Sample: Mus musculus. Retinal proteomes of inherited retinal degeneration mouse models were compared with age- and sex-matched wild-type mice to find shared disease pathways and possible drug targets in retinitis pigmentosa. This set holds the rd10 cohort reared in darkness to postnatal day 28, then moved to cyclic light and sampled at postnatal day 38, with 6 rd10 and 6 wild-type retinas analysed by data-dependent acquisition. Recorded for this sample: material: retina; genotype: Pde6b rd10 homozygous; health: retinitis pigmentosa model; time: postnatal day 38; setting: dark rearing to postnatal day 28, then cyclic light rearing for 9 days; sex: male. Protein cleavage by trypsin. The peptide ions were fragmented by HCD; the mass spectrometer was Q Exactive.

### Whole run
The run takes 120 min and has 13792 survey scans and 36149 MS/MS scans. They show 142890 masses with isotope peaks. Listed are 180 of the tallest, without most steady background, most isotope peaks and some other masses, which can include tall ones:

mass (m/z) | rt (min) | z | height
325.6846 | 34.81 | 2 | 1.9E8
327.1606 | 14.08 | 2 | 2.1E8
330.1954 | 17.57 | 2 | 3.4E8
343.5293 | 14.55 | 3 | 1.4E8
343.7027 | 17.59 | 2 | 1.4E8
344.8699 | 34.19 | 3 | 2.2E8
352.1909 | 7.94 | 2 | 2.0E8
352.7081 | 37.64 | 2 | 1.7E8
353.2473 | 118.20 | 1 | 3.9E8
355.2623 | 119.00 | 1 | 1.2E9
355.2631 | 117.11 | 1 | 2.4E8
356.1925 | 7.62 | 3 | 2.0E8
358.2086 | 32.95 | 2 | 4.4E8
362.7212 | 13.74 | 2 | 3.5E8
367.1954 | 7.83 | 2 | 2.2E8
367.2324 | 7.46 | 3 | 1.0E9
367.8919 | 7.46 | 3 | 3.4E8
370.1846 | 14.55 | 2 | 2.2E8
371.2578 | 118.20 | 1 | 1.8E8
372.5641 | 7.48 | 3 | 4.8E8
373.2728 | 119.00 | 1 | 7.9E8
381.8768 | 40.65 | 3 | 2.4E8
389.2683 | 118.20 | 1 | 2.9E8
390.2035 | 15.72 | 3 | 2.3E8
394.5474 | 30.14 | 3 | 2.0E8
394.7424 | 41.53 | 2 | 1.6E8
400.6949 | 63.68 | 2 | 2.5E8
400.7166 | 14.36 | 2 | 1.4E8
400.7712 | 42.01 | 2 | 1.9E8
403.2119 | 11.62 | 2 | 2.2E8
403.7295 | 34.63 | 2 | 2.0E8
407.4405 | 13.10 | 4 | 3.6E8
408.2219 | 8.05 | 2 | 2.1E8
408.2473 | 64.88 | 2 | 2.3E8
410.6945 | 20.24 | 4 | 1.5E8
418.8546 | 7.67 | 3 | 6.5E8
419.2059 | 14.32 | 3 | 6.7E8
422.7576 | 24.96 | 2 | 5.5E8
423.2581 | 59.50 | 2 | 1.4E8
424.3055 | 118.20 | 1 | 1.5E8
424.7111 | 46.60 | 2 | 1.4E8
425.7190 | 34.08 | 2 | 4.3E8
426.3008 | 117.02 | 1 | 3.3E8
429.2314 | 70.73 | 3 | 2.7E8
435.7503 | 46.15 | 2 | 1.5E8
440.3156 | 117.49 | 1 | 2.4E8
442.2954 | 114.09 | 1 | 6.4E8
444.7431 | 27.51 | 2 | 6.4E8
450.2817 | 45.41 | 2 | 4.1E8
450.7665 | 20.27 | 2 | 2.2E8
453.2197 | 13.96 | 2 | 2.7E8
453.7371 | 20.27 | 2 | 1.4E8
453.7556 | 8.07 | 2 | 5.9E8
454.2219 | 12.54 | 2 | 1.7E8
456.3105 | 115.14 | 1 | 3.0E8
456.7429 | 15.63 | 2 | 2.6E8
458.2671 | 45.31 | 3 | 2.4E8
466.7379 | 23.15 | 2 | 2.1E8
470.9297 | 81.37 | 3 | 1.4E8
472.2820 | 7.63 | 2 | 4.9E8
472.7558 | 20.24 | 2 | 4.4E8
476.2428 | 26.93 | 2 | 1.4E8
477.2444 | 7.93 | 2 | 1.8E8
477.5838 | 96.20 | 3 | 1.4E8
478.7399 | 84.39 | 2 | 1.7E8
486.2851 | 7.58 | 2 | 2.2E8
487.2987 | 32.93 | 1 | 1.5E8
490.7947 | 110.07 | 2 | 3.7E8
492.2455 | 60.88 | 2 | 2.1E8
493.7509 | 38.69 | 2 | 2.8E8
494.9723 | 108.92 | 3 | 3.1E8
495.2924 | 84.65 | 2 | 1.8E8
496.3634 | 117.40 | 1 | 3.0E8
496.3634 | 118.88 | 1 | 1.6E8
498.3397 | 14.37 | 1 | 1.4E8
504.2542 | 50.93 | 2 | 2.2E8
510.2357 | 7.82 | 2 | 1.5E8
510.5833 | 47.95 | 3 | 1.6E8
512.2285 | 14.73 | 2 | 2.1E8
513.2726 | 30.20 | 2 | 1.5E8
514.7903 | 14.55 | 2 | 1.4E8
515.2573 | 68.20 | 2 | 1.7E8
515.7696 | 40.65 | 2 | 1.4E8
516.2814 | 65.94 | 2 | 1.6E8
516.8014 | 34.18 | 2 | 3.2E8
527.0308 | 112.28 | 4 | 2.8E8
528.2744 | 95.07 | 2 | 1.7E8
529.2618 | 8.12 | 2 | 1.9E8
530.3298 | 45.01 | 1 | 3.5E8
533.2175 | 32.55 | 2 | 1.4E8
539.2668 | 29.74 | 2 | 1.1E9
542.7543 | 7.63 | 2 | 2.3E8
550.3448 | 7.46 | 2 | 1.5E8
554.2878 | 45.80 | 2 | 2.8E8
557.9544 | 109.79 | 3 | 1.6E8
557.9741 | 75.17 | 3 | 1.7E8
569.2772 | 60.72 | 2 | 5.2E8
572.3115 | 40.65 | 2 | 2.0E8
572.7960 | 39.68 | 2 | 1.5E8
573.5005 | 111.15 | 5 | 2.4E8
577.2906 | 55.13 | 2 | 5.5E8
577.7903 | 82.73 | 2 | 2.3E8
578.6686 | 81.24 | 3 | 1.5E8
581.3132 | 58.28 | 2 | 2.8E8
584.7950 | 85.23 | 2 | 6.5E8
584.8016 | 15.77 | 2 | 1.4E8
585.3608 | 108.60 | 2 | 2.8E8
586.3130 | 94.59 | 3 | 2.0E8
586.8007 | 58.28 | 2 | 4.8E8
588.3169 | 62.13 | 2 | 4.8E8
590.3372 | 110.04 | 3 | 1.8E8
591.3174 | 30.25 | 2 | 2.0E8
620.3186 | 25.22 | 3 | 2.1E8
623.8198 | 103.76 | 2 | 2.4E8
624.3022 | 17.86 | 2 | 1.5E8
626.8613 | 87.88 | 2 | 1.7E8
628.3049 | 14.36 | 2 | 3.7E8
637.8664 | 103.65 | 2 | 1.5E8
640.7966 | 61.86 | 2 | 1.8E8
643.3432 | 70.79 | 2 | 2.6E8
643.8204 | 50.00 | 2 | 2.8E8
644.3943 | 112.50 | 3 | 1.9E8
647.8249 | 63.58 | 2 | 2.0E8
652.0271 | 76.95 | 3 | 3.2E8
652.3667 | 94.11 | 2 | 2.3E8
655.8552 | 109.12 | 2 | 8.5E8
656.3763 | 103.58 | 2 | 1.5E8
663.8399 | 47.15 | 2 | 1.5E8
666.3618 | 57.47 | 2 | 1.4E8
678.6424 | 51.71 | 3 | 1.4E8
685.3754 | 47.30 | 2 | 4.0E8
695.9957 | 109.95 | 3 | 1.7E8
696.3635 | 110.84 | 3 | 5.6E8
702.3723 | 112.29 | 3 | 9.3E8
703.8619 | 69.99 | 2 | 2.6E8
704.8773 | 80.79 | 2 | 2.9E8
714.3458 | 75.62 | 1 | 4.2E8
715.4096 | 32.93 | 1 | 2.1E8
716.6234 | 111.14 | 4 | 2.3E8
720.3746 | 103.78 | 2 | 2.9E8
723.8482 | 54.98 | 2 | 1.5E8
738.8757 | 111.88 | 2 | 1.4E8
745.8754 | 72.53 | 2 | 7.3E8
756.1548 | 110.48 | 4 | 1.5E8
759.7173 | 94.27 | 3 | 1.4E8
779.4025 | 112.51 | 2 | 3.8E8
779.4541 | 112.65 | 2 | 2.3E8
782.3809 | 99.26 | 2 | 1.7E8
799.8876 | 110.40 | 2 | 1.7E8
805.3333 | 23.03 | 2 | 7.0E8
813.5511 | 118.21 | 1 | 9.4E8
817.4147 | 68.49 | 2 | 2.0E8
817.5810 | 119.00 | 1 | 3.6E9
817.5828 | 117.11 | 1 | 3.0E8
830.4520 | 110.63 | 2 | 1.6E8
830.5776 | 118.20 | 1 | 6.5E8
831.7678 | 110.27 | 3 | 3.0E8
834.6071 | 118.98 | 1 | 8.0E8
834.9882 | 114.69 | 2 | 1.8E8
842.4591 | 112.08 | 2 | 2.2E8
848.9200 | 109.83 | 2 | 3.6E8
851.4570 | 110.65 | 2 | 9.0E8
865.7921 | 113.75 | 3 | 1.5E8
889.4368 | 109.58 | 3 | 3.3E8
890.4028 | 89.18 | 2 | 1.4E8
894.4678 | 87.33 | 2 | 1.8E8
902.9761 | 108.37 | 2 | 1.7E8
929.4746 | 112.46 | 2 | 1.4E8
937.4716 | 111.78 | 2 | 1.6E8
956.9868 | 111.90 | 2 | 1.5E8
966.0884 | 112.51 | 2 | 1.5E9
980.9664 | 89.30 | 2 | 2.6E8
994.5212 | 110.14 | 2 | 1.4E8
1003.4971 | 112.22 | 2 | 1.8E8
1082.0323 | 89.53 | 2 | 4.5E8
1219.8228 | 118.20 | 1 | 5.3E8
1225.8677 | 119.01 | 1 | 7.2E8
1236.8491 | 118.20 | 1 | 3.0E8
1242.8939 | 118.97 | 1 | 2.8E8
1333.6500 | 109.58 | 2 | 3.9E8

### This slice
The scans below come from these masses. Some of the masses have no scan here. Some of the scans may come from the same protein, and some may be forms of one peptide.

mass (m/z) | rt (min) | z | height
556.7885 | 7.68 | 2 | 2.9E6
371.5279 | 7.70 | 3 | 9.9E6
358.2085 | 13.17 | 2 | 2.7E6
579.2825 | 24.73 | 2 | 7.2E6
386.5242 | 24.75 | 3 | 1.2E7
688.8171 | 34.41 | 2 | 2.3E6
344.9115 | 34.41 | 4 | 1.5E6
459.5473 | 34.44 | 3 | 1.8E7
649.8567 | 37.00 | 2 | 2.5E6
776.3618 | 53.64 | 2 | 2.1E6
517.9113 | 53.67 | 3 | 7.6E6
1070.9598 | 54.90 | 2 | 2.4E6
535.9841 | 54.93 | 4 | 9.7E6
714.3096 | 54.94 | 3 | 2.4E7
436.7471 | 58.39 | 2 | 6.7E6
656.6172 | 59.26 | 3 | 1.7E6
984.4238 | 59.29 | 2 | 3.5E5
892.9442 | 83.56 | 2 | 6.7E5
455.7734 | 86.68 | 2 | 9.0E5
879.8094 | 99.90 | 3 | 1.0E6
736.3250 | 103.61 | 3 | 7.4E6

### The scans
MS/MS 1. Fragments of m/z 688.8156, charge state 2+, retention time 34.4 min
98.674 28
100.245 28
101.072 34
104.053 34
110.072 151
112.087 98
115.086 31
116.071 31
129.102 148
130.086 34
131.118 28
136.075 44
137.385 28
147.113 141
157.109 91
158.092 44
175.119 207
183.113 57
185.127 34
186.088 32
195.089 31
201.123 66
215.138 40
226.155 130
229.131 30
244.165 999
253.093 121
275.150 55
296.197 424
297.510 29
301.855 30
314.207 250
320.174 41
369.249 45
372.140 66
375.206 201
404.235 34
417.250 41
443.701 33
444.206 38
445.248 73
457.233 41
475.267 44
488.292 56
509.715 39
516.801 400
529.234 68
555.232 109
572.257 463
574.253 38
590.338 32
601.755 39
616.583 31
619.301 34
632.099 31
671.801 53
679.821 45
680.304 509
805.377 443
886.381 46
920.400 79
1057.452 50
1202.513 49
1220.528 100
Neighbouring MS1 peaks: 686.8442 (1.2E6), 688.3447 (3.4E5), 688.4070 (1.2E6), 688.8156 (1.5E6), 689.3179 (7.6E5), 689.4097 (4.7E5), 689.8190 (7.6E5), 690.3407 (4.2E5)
Peak labels: {"imm(M)": 104.05, "imm(H)": 110.07, "imm(R-17)": 112.09, "imm(Y)": 136.08, "y1-18": 157.11, "y1-17": 158.09, "y1": 175.12, "y2-17": 229.13, "b2": 320.17, "b7^2": 443.70, "b3": 457.23, "y9^2": 529.23, "b4-17": 555.23, "b4": 572.26, "b10^2": 601.76, "y6": 619.30, "p-18^2": 679.82, "p-17^2": 680.30, "y7": 805.38, "b7": 886.38, "y8": 920.40, "y9": 1057.45, "b10": 1202.51, "y10": 1220.53}
ID: RYHDWGAMNAR
Estimated confidence: 0.99
From: Gamma-crystallin D (Crygd, P04342) (or a close relative)

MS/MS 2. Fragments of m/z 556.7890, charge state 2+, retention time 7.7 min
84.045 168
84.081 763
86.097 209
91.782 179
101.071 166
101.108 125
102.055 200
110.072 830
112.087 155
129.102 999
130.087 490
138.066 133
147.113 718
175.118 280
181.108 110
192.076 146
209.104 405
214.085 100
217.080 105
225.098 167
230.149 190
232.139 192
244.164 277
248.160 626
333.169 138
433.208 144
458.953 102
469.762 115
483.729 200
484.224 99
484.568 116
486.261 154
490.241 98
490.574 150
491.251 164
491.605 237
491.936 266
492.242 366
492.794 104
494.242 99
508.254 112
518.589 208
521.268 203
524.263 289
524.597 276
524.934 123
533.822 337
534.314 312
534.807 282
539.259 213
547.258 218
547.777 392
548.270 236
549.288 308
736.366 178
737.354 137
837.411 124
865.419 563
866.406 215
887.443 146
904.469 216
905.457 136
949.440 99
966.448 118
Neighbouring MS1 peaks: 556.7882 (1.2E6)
Peak labels: {"imm(E-18)": 84.05, "imm(K-17)": 84.08, "imm(L/I)": 86.10, "imm(K)": 101.11, "imm(E)": 102.06, "imm(H)": 110.07, "imm(R-17)": 112.09, "y1-18": 129.10, "y1-17": 130.09, "y1": 147.11, "a2": 181.11, "b2": 209.10, "y2-18": 230.15, "y2": 248.16, "b7^2": 433.21, "b8^2": 483.73, "b4": 494.24, "y8^2": 521.27, "p-18^2": 547.78, "p-17^2": 548.27, "b6": 736.37, "a7": 837.41, "b7": 865.42, "y7-17": 887.44, "y7": 904.47, "b8-17": 949.44, "b8": 966.45}
ID: AHERLEETK
Estimated confidence: 0.99
From: MAGUK p55 subfamily member 2 (Mpp2, Q9WV34)

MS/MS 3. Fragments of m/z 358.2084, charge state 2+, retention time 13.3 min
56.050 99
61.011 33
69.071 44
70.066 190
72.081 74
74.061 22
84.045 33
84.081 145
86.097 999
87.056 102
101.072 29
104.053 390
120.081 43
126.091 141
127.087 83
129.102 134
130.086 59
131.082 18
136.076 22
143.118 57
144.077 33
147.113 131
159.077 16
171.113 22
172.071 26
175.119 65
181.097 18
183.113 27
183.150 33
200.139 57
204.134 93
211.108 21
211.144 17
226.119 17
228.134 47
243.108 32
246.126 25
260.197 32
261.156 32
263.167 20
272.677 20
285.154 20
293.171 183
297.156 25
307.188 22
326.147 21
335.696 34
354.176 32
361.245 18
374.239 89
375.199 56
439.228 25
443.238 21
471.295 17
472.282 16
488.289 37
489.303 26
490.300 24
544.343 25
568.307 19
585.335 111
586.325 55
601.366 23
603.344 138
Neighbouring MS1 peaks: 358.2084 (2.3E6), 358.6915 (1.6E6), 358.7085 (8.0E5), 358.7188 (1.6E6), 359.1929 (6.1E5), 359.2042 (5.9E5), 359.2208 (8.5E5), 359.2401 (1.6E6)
Peak labels: {"imm(K-17)": 84.08, "imm(L/I)": 86.10, "a1": 87.06, "y1-18": 129.10, "y1-17": 130.09, "a2": 144.08, "y1": 147.11, "b2": 172.07, "internal-GGI": 228.13, "y2": 261.16, "y5^2": 272.68, "y3": 374.24, "y5": 544.34, "y6": 601.37}
ID: NGGILNK
Estimated confidence: 0.20
Alternatives: NGGIINK (prob. 0.20); NIQVGGK (prob. 0.15); something else (prob. 0.45)
From: CUB and sushi domain-containing protein 1 (Csmd1, Q923L3) (or a close relative), if the peptide is right

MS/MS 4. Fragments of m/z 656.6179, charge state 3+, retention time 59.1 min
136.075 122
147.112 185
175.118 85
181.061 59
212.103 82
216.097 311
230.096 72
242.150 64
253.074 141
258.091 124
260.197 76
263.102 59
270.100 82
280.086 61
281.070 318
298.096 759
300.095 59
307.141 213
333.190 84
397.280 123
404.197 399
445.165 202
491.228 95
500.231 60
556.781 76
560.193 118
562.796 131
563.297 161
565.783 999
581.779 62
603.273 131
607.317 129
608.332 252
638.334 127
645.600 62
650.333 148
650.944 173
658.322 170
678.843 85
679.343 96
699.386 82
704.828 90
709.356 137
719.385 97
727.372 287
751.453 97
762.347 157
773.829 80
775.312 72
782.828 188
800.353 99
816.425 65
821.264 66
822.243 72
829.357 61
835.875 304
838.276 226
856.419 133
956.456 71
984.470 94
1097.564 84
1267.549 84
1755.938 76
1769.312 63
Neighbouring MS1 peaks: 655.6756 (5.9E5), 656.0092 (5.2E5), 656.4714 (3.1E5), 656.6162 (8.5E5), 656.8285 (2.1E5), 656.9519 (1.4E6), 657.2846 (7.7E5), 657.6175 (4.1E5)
Peak labels: {"imm(Y)": 136.08, "y1": 147.11, "internal-PC(+57.02)-28": 230.10, "internal-PC(+57.02)": 258.09, "internal-FD": 263.10, "a2": 270.10, "b2-18": 280.09, "b2": 298.10, "y2": 307.14, "y3": 404.20, "b3": 445.17, "y4": 491.23, "y10-18^2": 556.78, "b4": 560.19, "y10^2": 565.78, "y15^3": 603.27, "p-17^3": 650.94, "y12^2": 704.83, "y13^2": 762.35, "b13-18^2": 773.83, "b13^2": 782.83, "y14^2": 835.88, "b6": 838.28}
ID: C(+57.02)HFDYDPARDSLSPC(+57.02)K
Estimated confidence: 0.99
From: MAGUK p55 subfamily member 2 (Mpp2, Q9WV34)

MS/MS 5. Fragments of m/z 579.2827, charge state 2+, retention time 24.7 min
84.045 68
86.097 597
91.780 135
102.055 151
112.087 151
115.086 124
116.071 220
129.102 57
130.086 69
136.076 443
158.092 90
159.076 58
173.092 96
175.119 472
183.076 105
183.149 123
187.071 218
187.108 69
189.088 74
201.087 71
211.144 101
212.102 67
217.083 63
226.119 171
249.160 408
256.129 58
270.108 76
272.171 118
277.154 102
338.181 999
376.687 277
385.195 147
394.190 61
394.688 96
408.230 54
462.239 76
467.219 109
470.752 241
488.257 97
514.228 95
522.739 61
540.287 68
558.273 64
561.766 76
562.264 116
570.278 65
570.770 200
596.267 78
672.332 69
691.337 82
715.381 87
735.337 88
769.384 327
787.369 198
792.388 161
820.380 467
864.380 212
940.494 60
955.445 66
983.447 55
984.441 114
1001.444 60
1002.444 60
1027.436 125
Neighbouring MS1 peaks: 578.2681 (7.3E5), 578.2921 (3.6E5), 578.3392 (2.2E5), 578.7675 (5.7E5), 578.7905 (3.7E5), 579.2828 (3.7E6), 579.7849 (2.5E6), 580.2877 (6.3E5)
Peak labels: {"imm(E-18)": 84.05, "imm(L/I)": 86.10, "imm(E)": 102.06, "imm(R-17)": 112.09, "imm(Y)": 136.08, "y1-17": 158.09, "y1": 175.12, "a2": 249.16, "b2": 277.15, "y2": 338.18, "y5^2": 376.69, "y3": 467.22, "y7-17^2": 514.23, "y7^2": 522.74, "p-18^2": 570.28, "p-17^2": 570.77, "y4": 596.27, "b5": 691.34, "y5-17": 735.34, "a6": 792.39, "b6": 820.38, "y6-17": 864.38, "a7": 955.45, "b7": 983.45, "y7-17": 1027.44}
ID: LYEREEYR
Estimated confidence: 0.99
From: Gamma-crystallin D (Crygd, P04342)

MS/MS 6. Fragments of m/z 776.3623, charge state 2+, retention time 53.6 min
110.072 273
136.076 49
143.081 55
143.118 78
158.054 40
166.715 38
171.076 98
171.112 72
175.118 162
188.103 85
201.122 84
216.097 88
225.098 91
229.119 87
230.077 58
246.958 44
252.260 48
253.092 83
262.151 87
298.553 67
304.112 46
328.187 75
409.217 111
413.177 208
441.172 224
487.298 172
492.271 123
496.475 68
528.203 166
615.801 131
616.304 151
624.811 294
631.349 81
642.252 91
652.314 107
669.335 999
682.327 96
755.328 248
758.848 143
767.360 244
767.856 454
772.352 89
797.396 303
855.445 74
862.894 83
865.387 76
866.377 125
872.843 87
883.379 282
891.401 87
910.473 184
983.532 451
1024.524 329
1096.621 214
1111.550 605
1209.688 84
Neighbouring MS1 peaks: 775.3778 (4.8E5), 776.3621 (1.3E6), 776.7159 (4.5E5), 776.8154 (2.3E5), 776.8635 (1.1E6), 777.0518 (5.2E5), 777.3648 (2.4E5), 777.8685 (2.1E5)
Peak labels: {"imm(H)": 110.07, "imm(Y)": 136.08, "b2-18": 171.08, "y1": 175.12, "internal-HS": 225.10, "internal-DH": 253.09, "y2": 262.15, "b3": 304.11, "y3": 409.22, "a4": 413.18, "b4": 441.17, "b5": 528.20, "y10-18^2": 615.80, "y10-17^2": 616.30, "y10^2": 624.81, "b6": 642.25, "y5-17": 652.31, "y5": 669.34, "y11^2": 682.33, "b7": 755.33, "p-18^2": 767.36, "p-17^2": 767.86, "y6": 797.40, "b8-18": 865.39, "b8-17": 866.38, "b8": 883.38, "y7": 910.47, "y8": 1024.52, "y9": 1111.55}
ID: STDHSNLQPYFSR
Estimated confidence: 0.99
From: Gamma-crystallin D (Crygd, P04342) (or a close relative)

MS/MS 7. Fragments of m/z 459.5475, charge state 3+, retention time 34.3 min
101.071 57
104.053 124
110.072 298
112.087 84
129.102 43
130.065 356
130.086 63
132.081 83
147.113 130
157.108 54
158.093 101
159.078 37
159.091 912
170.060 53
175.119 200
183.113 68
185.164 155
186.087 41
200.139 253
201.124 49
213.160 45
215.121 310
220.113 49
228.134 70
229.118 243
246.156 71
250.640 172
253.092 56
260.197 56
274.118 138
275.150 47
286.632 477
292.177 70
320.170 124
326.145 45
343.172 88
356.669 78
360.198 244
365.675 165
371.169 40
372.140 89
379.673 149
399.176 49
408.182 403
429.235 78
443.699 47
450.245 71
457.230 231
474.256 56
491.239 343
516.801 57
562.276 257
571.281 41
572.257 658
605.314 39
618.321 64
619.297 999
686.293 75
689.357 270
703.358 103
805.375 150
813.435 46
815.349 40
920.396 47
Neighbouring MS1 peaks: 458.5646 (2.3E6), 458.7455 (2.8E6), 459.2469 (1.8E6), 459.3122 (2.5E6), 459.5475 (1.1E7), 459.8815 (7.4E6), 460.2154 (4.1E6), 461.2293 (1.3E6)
Same neutral mass as scan 1, in a different charge state and at about the same time. The peaks in common include scan 1's b2, b3, b4, b7^2, y1, y6, y7 and y8.
Peak labels: {"imm(M)": 104.05, "imm(H)": 110.07, "imm(R-17)": 112.09, "y1-18": 157.11, "y1-17": 158.09, "imm(W)": 159.09, "y1": 175.12, "internal-NA": 186.09, "b3-18^2": 220.11, "b3^2": 229.12, "y2": 246.16, "internal-HD": 253.09, "b4^2": 286.63, "a2": 292.18, "b2": 320.17, "y3-17": 343.17, "y3": 360.20, "b5^2": 379.67, "b6-18^2": 399.18, "b6^2": 408.18, "a3": 429.24, "b7^2": 443.70, "b3": 457.23, "y4": 491.24, "y5": 562.28, "b4": 572.26, "y6": 619.30, "y7": 805.38, "b6": 815.35, "y8": 920.40}
ID: RYHDWGAMNAR
Estimated confidence: 0.99
From: Gamma-crystallin D (Crygd, P04342) (or a close relative)

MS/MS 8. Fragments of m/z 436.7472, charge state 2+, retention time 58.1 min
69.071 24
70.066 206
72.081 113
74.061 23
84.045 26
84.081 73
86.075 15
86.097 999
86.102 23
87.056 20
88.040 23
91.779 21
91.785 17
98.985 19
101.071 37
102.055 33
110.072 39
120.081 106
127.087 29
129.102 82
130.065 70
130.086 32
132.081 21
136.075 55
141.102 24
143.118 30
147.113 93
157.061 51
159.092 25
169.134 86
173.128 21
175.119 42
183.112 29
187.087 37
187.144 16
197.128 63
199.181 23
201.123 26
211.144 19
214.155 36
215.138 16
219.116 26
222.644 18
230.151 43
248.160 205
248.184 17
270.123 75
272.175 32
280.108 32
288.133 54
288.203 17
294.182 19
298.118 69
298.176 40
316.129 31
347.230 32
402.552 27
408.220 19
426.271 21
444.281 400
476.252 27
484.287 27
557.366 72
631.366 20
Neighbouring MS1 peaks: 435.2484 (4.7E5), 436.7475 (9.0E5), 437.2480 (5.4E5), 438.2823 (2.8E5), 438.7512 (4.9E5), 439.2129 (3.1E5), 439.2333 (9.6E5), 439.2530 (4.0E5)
Peak labels: {"imm(P)": 70.07, "imm(V)": 72.08, "imm(T)": 74.06, "imm(E-18)": 84.05, "imm(K-17)": 84.08, "imm(L/I)": 86.10, "a1": 102.06, "y1-18": 129.10, "y1-17": 130.09, "y1": 147.11, "imm(W)": 159.09, "internal-PV-28": 169.13, "internal-VT-28": 173.13, "internal-VT-18": 183.11, "internal-PV": 197.13, "internal-VT": 201.12, "internal-IP": 211.14, "y4^2": 222.64, "y2-18": 230.15, "y2": 248.16, "a2": 288.13, "b2-18": 298.12, "internal-PVT": 298.18, "b2": 316.13, "y3": 347.23, "y4-18": 426.27, "y4": 444.28, "y5": 557.37}
ID: EWIPVTK
Estimated confidence: 0.99
From: Small ribosomal subunit protein uS5 (Rps2, P25444)

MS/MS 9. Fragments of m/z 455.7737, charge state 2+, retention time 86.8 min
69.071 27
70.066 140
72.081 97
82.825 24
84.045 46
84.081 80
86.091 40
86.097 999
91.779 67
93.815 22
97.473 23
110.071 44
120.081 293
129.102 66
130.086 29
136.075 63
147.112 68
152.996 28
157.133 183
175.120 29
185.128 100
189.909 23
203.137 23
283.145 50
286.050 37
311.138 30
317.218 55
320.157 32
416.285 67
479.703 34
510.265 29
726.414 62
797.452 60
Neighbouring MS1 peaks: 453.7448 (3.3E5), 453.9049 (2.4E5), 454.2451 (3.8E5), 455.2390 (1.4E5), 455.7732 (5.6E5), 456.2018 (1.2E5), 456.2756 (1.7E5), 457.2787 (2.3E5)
Peak labels: {"imm(V)": 72.08, "imm(K-17)": 84.08, "imm(L/I)": 86.10, "imm(F)": 120.08, "y1-18": 129.10, "y1-17": 130.09, "imm(Y)": 136.08, "y1": 147.11, "a2": 157.13, "b2": 185.13, "internal-FY-28": 283.15, "internal-FY": 311.14, "y3": 317.22, "internal-YVG": 320.16, "y4": 416.29, "y6": 726.41, "y7": 797.45}
ID: IAFYVGLK
Estimated confidence: 0.99
From: Complement C1q-like protein 2 (C1ql2, Q8CFR0)

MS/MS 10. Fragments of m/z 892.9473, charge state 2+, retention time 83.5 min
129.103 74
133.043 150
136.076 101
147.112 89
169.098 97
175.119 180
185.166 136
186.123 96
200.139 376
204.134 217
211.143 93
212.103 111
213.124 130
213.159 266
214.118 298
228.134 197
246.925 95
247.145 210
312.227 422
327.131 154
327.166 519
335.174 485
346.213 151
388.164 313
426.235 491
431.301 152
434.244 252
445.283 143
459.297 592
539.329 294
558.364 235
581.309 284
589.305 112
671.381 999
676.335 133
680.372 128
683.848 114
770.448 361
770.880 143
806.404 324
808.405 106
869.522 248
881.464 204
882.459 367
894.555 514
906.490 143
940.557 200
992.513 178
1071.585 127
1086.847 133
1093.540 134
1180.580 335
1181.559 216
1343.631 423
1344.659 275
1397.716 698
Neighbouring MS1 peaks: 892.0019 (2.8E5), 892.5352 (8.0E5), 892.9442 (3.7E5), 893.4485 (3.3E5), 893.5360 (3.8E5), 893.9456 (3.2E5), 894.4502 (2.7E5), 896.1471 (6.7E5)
Peak labels: {"imm(C(cam))": 133.04, "y1": 175.12, "a2": 200.14, "b2": 228.13, "internal-PND": 327.13, "b3": 388.16, "y6": 671.38, "y7": 770.45, "y8": 869.52, "y9": 940.56, "y10": 1071.59, "y13": 1397.72}
ID: NIC(+57.02)PNDMAVVPITANR
Estimated confidence: 0.99
From: Prolactin-inducible protein homolog (Pip, P02816)

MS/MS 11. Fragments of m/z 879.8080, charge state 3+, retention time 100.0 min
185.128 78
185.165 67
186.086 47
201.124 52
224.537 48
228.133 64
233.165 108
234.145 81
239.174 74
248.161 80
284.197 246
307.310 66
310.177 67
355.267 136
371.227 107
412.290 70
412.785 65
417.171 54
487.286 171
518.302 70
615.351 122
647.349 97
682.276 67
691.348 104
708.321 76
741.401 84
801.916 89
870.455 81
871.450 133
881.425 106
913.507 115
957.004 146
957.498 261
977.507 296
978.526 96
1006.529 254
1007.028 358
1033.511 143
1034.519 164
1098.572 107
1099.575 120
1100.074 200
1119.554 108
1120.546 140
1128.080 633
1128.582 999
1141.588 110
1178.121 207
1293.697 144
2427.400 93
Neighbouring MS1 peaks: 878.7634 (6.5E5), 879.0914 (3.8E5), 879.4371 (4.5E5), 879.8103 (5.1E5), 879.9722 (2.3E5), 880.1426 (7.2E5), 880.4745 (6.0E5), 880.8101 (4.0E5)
Peak labels: {"y2": 234.15, "b3": 284.20, "y5": 487.29, "y6": 615.35, "y9": 913.51, "y18^2": 957.00, "y18^2+i": 957.50, "y19^2": 1006.53, "y19^2+i": 1007.03, "y20^2": 1099.58, "y20^2+i": 1100.07, "y21-17^2": 1119.55, "y21^2": 1128.08, "y21^2+i": 1128.58}
ID: LGLVGWVQNTDRGTVQGQLQGPVSK
Estimated confidence: 0.90
From: Acylphosphatase-1 (Acyp1, P56376)

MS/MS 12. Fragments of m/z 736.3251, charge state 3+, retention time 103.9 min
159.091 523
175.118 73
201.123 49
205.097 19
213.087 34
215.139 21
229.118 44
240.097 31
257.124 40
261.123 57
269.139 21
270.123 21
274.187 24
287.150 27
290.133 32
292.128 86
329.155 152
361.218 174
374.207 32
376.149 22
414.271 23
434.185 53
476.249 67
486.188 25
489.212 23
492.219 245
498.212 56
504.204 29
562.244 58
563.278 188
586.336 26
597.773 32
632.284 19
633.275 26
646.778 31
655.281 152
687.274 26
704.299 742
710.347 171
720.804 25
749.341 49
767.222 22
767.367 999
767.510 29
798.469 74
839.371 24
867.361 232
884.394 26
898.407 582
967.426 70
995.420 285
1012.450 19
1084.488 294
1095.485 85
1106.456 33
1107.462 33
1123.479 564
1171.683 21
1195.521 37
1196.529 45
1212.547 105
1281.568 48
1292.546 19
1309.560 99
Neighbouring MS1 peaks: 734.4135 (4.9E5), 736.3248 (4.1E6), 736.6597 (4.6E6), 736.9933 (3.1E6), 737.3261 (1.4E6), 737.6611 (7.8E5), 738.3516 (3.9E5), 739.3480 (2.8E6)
Peak labels: {"imm(W)": 159.09, "y1": 175.12, "internal-GF": 205.10, "internal-PD": 213.09, "internal-QQ": 257.12, "internal-YP": 261.12, "y2": 274.19, "internal-YQ": 292.13, "b3": 329.16, "y3": 361.22, "internal-DYP": 376.15, "b7^2": 434.19, "y4": 476.25, "b8-18^2": 489.21, "b4": 492.22, "b8^2": 498.21, "b9^2": 562.24, "y5": 563.28, "y10-18^2": 597.77, "b10^2": 655.28, "b6-17": 687.27, "b6": 704.30, "y6": 710.35, "b11^2": 720.80, "y7": 767.37, "a7": 839.37, "b7": 867.36, "y8": 898.41, "a8": 967.43, "b8": 995.42, "y9": 1084.49, "a9": 1095.49, "b9-17": 1106.46, "b9-17+i": 1107.46, "b9": 1123.48, "y10-17": 1195.52, "y10-17+i": 1196.53, "y10": 1212.55, "a10": 1281.57, "b10": 1309.56}
ID: RGDYPDYQQWMGFSDSVR
Estimated confidence: 0.99
From: Gamma-crystallin D (Crygd, P04342) (or a close relative)

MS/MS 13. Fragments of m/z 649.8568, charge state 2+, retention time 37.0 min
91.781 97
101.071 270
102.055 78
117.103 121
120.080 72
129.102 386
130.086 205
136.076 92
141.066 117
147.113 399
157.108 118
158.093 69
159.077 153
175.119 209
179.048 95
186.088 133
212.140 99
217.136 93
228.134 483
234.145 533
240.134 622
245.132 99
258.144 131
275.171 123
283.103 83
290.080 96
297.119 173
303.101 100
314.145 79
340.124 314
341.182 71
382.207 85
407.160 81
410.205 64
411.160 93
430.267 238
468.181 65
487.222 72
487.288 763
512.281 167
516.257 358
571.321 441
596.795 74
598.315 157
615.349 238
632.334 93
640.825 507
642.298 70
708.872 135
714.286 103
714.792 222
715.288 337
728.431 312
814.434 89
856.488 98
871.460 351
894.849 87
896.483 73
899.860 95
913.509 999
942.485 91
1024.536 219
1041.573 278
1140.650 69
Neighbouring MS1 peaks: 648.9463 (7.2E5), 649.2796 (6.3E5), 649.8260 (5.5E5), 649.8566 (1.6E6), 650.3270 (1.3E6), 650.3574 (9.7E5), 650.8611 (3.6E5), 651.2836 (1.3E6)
Relative to scan 11, this peptide measures about 1338.70 Da lighter. Shared peaks include scan 11's y2, y5, y6 and y9.
Peak labels: {"imm(Q)": 101.07, "y1-18": 129.10, "y1-17": 130.09, "b2-18": 141.07, "y1": 147.11, "internal-QG-28": 158.09, "b2": 159.08, "internal-QG": 186.09, "internal-VQ": 228.13, "y2": 234.15, "b3-18": 240.13, "b3": 258.14, "internal-QGQ": 314.15, "internal-GPVS": 341.18, "internal-QGPV": 382.21, "y4": 430.27, "y5": 487.29, "y10-18^2": 512.28, "y6-17": 598.32, "y6": 615.35, "y7": 728.43, "y8": 856.49, "y9-17": 896.48, "y9": 913.51, "y10-17": 1024.54, "y10": 1041.57}
ID: GTVQGQLQGPVSK
Estimated confidence: 0.99
From: Acylphosphatase-1 (Acyp1, P56376)

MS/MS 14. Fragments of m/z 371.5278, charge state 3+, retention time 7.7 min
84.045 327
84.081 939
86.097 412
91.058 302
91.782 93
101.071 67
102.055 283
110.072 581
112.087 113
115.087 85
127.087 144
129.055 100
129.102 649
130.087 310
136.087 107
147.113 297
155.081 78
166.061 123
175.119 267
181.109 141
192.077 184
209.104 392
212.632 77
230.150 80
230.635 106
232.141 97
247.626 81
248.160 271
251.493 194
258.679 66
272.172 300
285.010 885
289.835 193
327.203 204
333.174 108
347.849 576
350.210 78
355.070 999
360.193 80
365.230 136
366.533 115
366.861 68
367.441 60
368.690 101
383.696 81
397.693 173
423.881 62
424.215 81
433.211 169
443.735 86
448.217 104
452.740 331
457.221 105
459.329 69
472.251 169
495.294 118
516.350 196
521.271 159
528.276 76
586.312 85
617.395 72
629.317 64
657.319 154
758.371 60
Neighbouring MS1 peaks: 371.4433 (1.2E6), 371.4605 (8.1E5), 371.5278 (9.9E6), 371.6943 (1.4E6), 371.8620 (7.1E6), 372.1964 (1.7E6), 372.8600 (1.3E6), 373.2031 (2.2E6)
Same neutral mass as scan 2, in a different charge state and at about the same time. Shared peaks include scan 2's b2, b7^2, y1, y2 and y8^2.
Peak labels: {"imm(E-18)": 84.05, "imm(K-17)": 84.08, "imm(L/I)": 86.10, "imm(E)": 102.06, "imm(H)": 110.07, "imm(R-17)": 112.09, "y1-18": 129.10, "y1-17": 130.09, "y1": 147.11, "a2": 181.11, "b2": 209.10, "y2-18": 230.15, "b4^2": 247.63, "y2": 248.16, "y8^3": 347.85, "b6^2": 368.69, "b7^2": 433.21, "y7-18^2": 443.74, "y7^2": 452.74, "y8^2": 521.27, "internal-ERLE": 528.28}
ID: AHERLEETK
Estimated confidence: 0.99
From: MAGUK p55 subfamily member 2 (Mpp2, Q9WV34)

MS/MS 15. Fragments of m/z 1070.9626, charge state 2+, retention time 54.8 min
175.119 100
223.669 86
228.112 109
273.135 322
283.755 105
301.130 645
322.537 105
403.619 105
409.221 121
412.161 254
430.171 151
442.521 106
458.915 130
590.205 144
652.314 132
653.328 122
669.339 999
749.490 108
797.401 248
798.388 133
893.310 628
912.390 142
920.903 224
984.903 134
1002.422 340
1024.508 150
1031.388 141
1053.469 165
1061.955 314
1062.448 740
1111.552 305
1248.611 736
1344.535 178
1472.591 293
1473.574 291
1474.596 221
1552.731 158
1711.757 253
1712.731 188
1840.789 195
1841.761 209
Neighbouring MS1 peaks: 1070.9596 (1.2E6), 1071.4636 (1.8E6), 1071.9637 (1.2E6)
Against scan 6, this peptide measures about 589.20 Da heavier. Shared peaks include that scan's y1, y3, y5, y6, y8 and y9. Shifted by that mass: that scan's b3 to 893.31 (b7 here), b7 to 1344.54 (b11 here), b8 to 1472.59 (b12 here).
Peak labels: {"y1": 175.12, "a2": 273.14, "b2": 301.13, "y3": 409.22, "b3-18": 412.16, "b3": 430.17, "b4": 590.21, "y5-17": 652.31, "y5": 669.34, "y6": 797.40, "b7": 893.31, "y15-17^2": 912.39, "y15^2": 920.90, "y16^2": 1002.42, "y8": 1024.51, "p-18^2": 1061.96, "p-17^2": 1062.45, "y9": 1111.55, "y10": 1248.61, "b11": 1344.54, "b12": 1472.59, "y14": 1711.76, "y15": 1840.79}
ID: HYEC(+57.02)STDHSNLQPYFSR
Estimated confidence: 0.99
From: Gamma-crystallin D (Crygd, P04342) (or a close relative)

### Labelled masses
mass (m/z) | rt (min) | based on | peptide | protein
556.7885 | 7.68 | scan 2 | AHERLEETK | Mpp2
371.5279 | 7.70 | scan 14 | AHERLEETK | Mpp2
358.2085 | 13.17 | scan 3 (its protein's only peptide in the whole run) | NGGILNK (only a guess) | Csmd1 (or a close relative), if the peptide is right (rests on one peptide)
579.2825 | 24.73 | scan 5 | LYEREEYR | Crygd
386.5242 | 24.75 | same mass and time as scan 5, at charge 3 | LYEREEYR | Crygd
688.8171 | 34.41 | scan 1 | RYHDWGAMNAR | Crygd (or a close relative)
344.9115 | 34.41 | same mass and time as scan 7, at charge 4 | RYHDWGAMNAR | Crygd (or a close relative)
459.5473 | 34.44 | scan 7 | RYHDWGAMNAR | Crygd (or a close relative)
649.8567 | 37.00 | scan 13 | GTVQGQLQGPVSK | Acyp1
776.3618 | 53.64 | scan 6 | STDHSNLQPYFSR | Crygd (or a close relative)
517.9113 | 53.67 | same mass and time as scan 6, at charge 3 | STDHSNLQPYFSR | Crygd (or a close relative)
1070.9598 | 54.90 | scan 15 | HYEC(+57.02)STDHSNLQPYFSR | Crygd (or a close relative)
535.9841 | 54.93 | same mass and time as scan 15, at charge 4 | HYEC(+57.02)STDHSNLQPYFSR | Crygd (or a close relative)
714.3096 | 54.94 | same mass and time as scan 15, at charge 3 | HYEC(+57.02)STDHSNLQPYFSR | Crygd (or a close relative)
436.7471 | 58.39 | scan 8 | EWIPVTK | Rps2
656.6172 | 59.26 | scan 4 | C(+57.02)HFDYDPARDSLSPC(+57.02)K | Mpp2
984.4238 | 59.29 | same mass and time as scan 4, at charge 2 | C(+57.02)HFDYDPARDSLSPC(+57.02)K | Mpp2
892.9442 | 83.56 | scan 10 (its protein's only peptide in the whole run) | NIC(+57.02)PNDMAVVPITANR | Pip (rests on one peptide)
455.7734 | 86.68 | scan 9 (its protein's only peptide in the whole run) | IAFYVGLK | C1ql2 (rests on one peptide)
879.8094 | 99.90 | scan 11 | LGLVGWVQNTDRGTVQGQLQGPVSK | Acyp1
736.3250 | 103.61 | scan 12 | RGDYPDYQQWMGFSDSVR | Crygd (or a close relative)

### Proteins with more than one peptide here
- Scans 1, 5, 6, 7, 12 and 15: 5 peptides of Gamma-crystallin D (Crygd, P04342). These scans cover residues 16-32, 60-77, 92-99 and 153-163 of its 174 residues. 4 of the peptides could also come from a close relative.
- Scans 2, 4 and 14: 2 peptides of MAGUK p55 subfamily member 2 (Mpp2, Q9WV34). These scans cover residues 51-59 and 232-247 of its 552 residues.
- Scans 11 and 13: 2 peptides of Acylphosphatase-1 (Acyp1, P56376). These scans cover residues 34-58 of its 99 residues.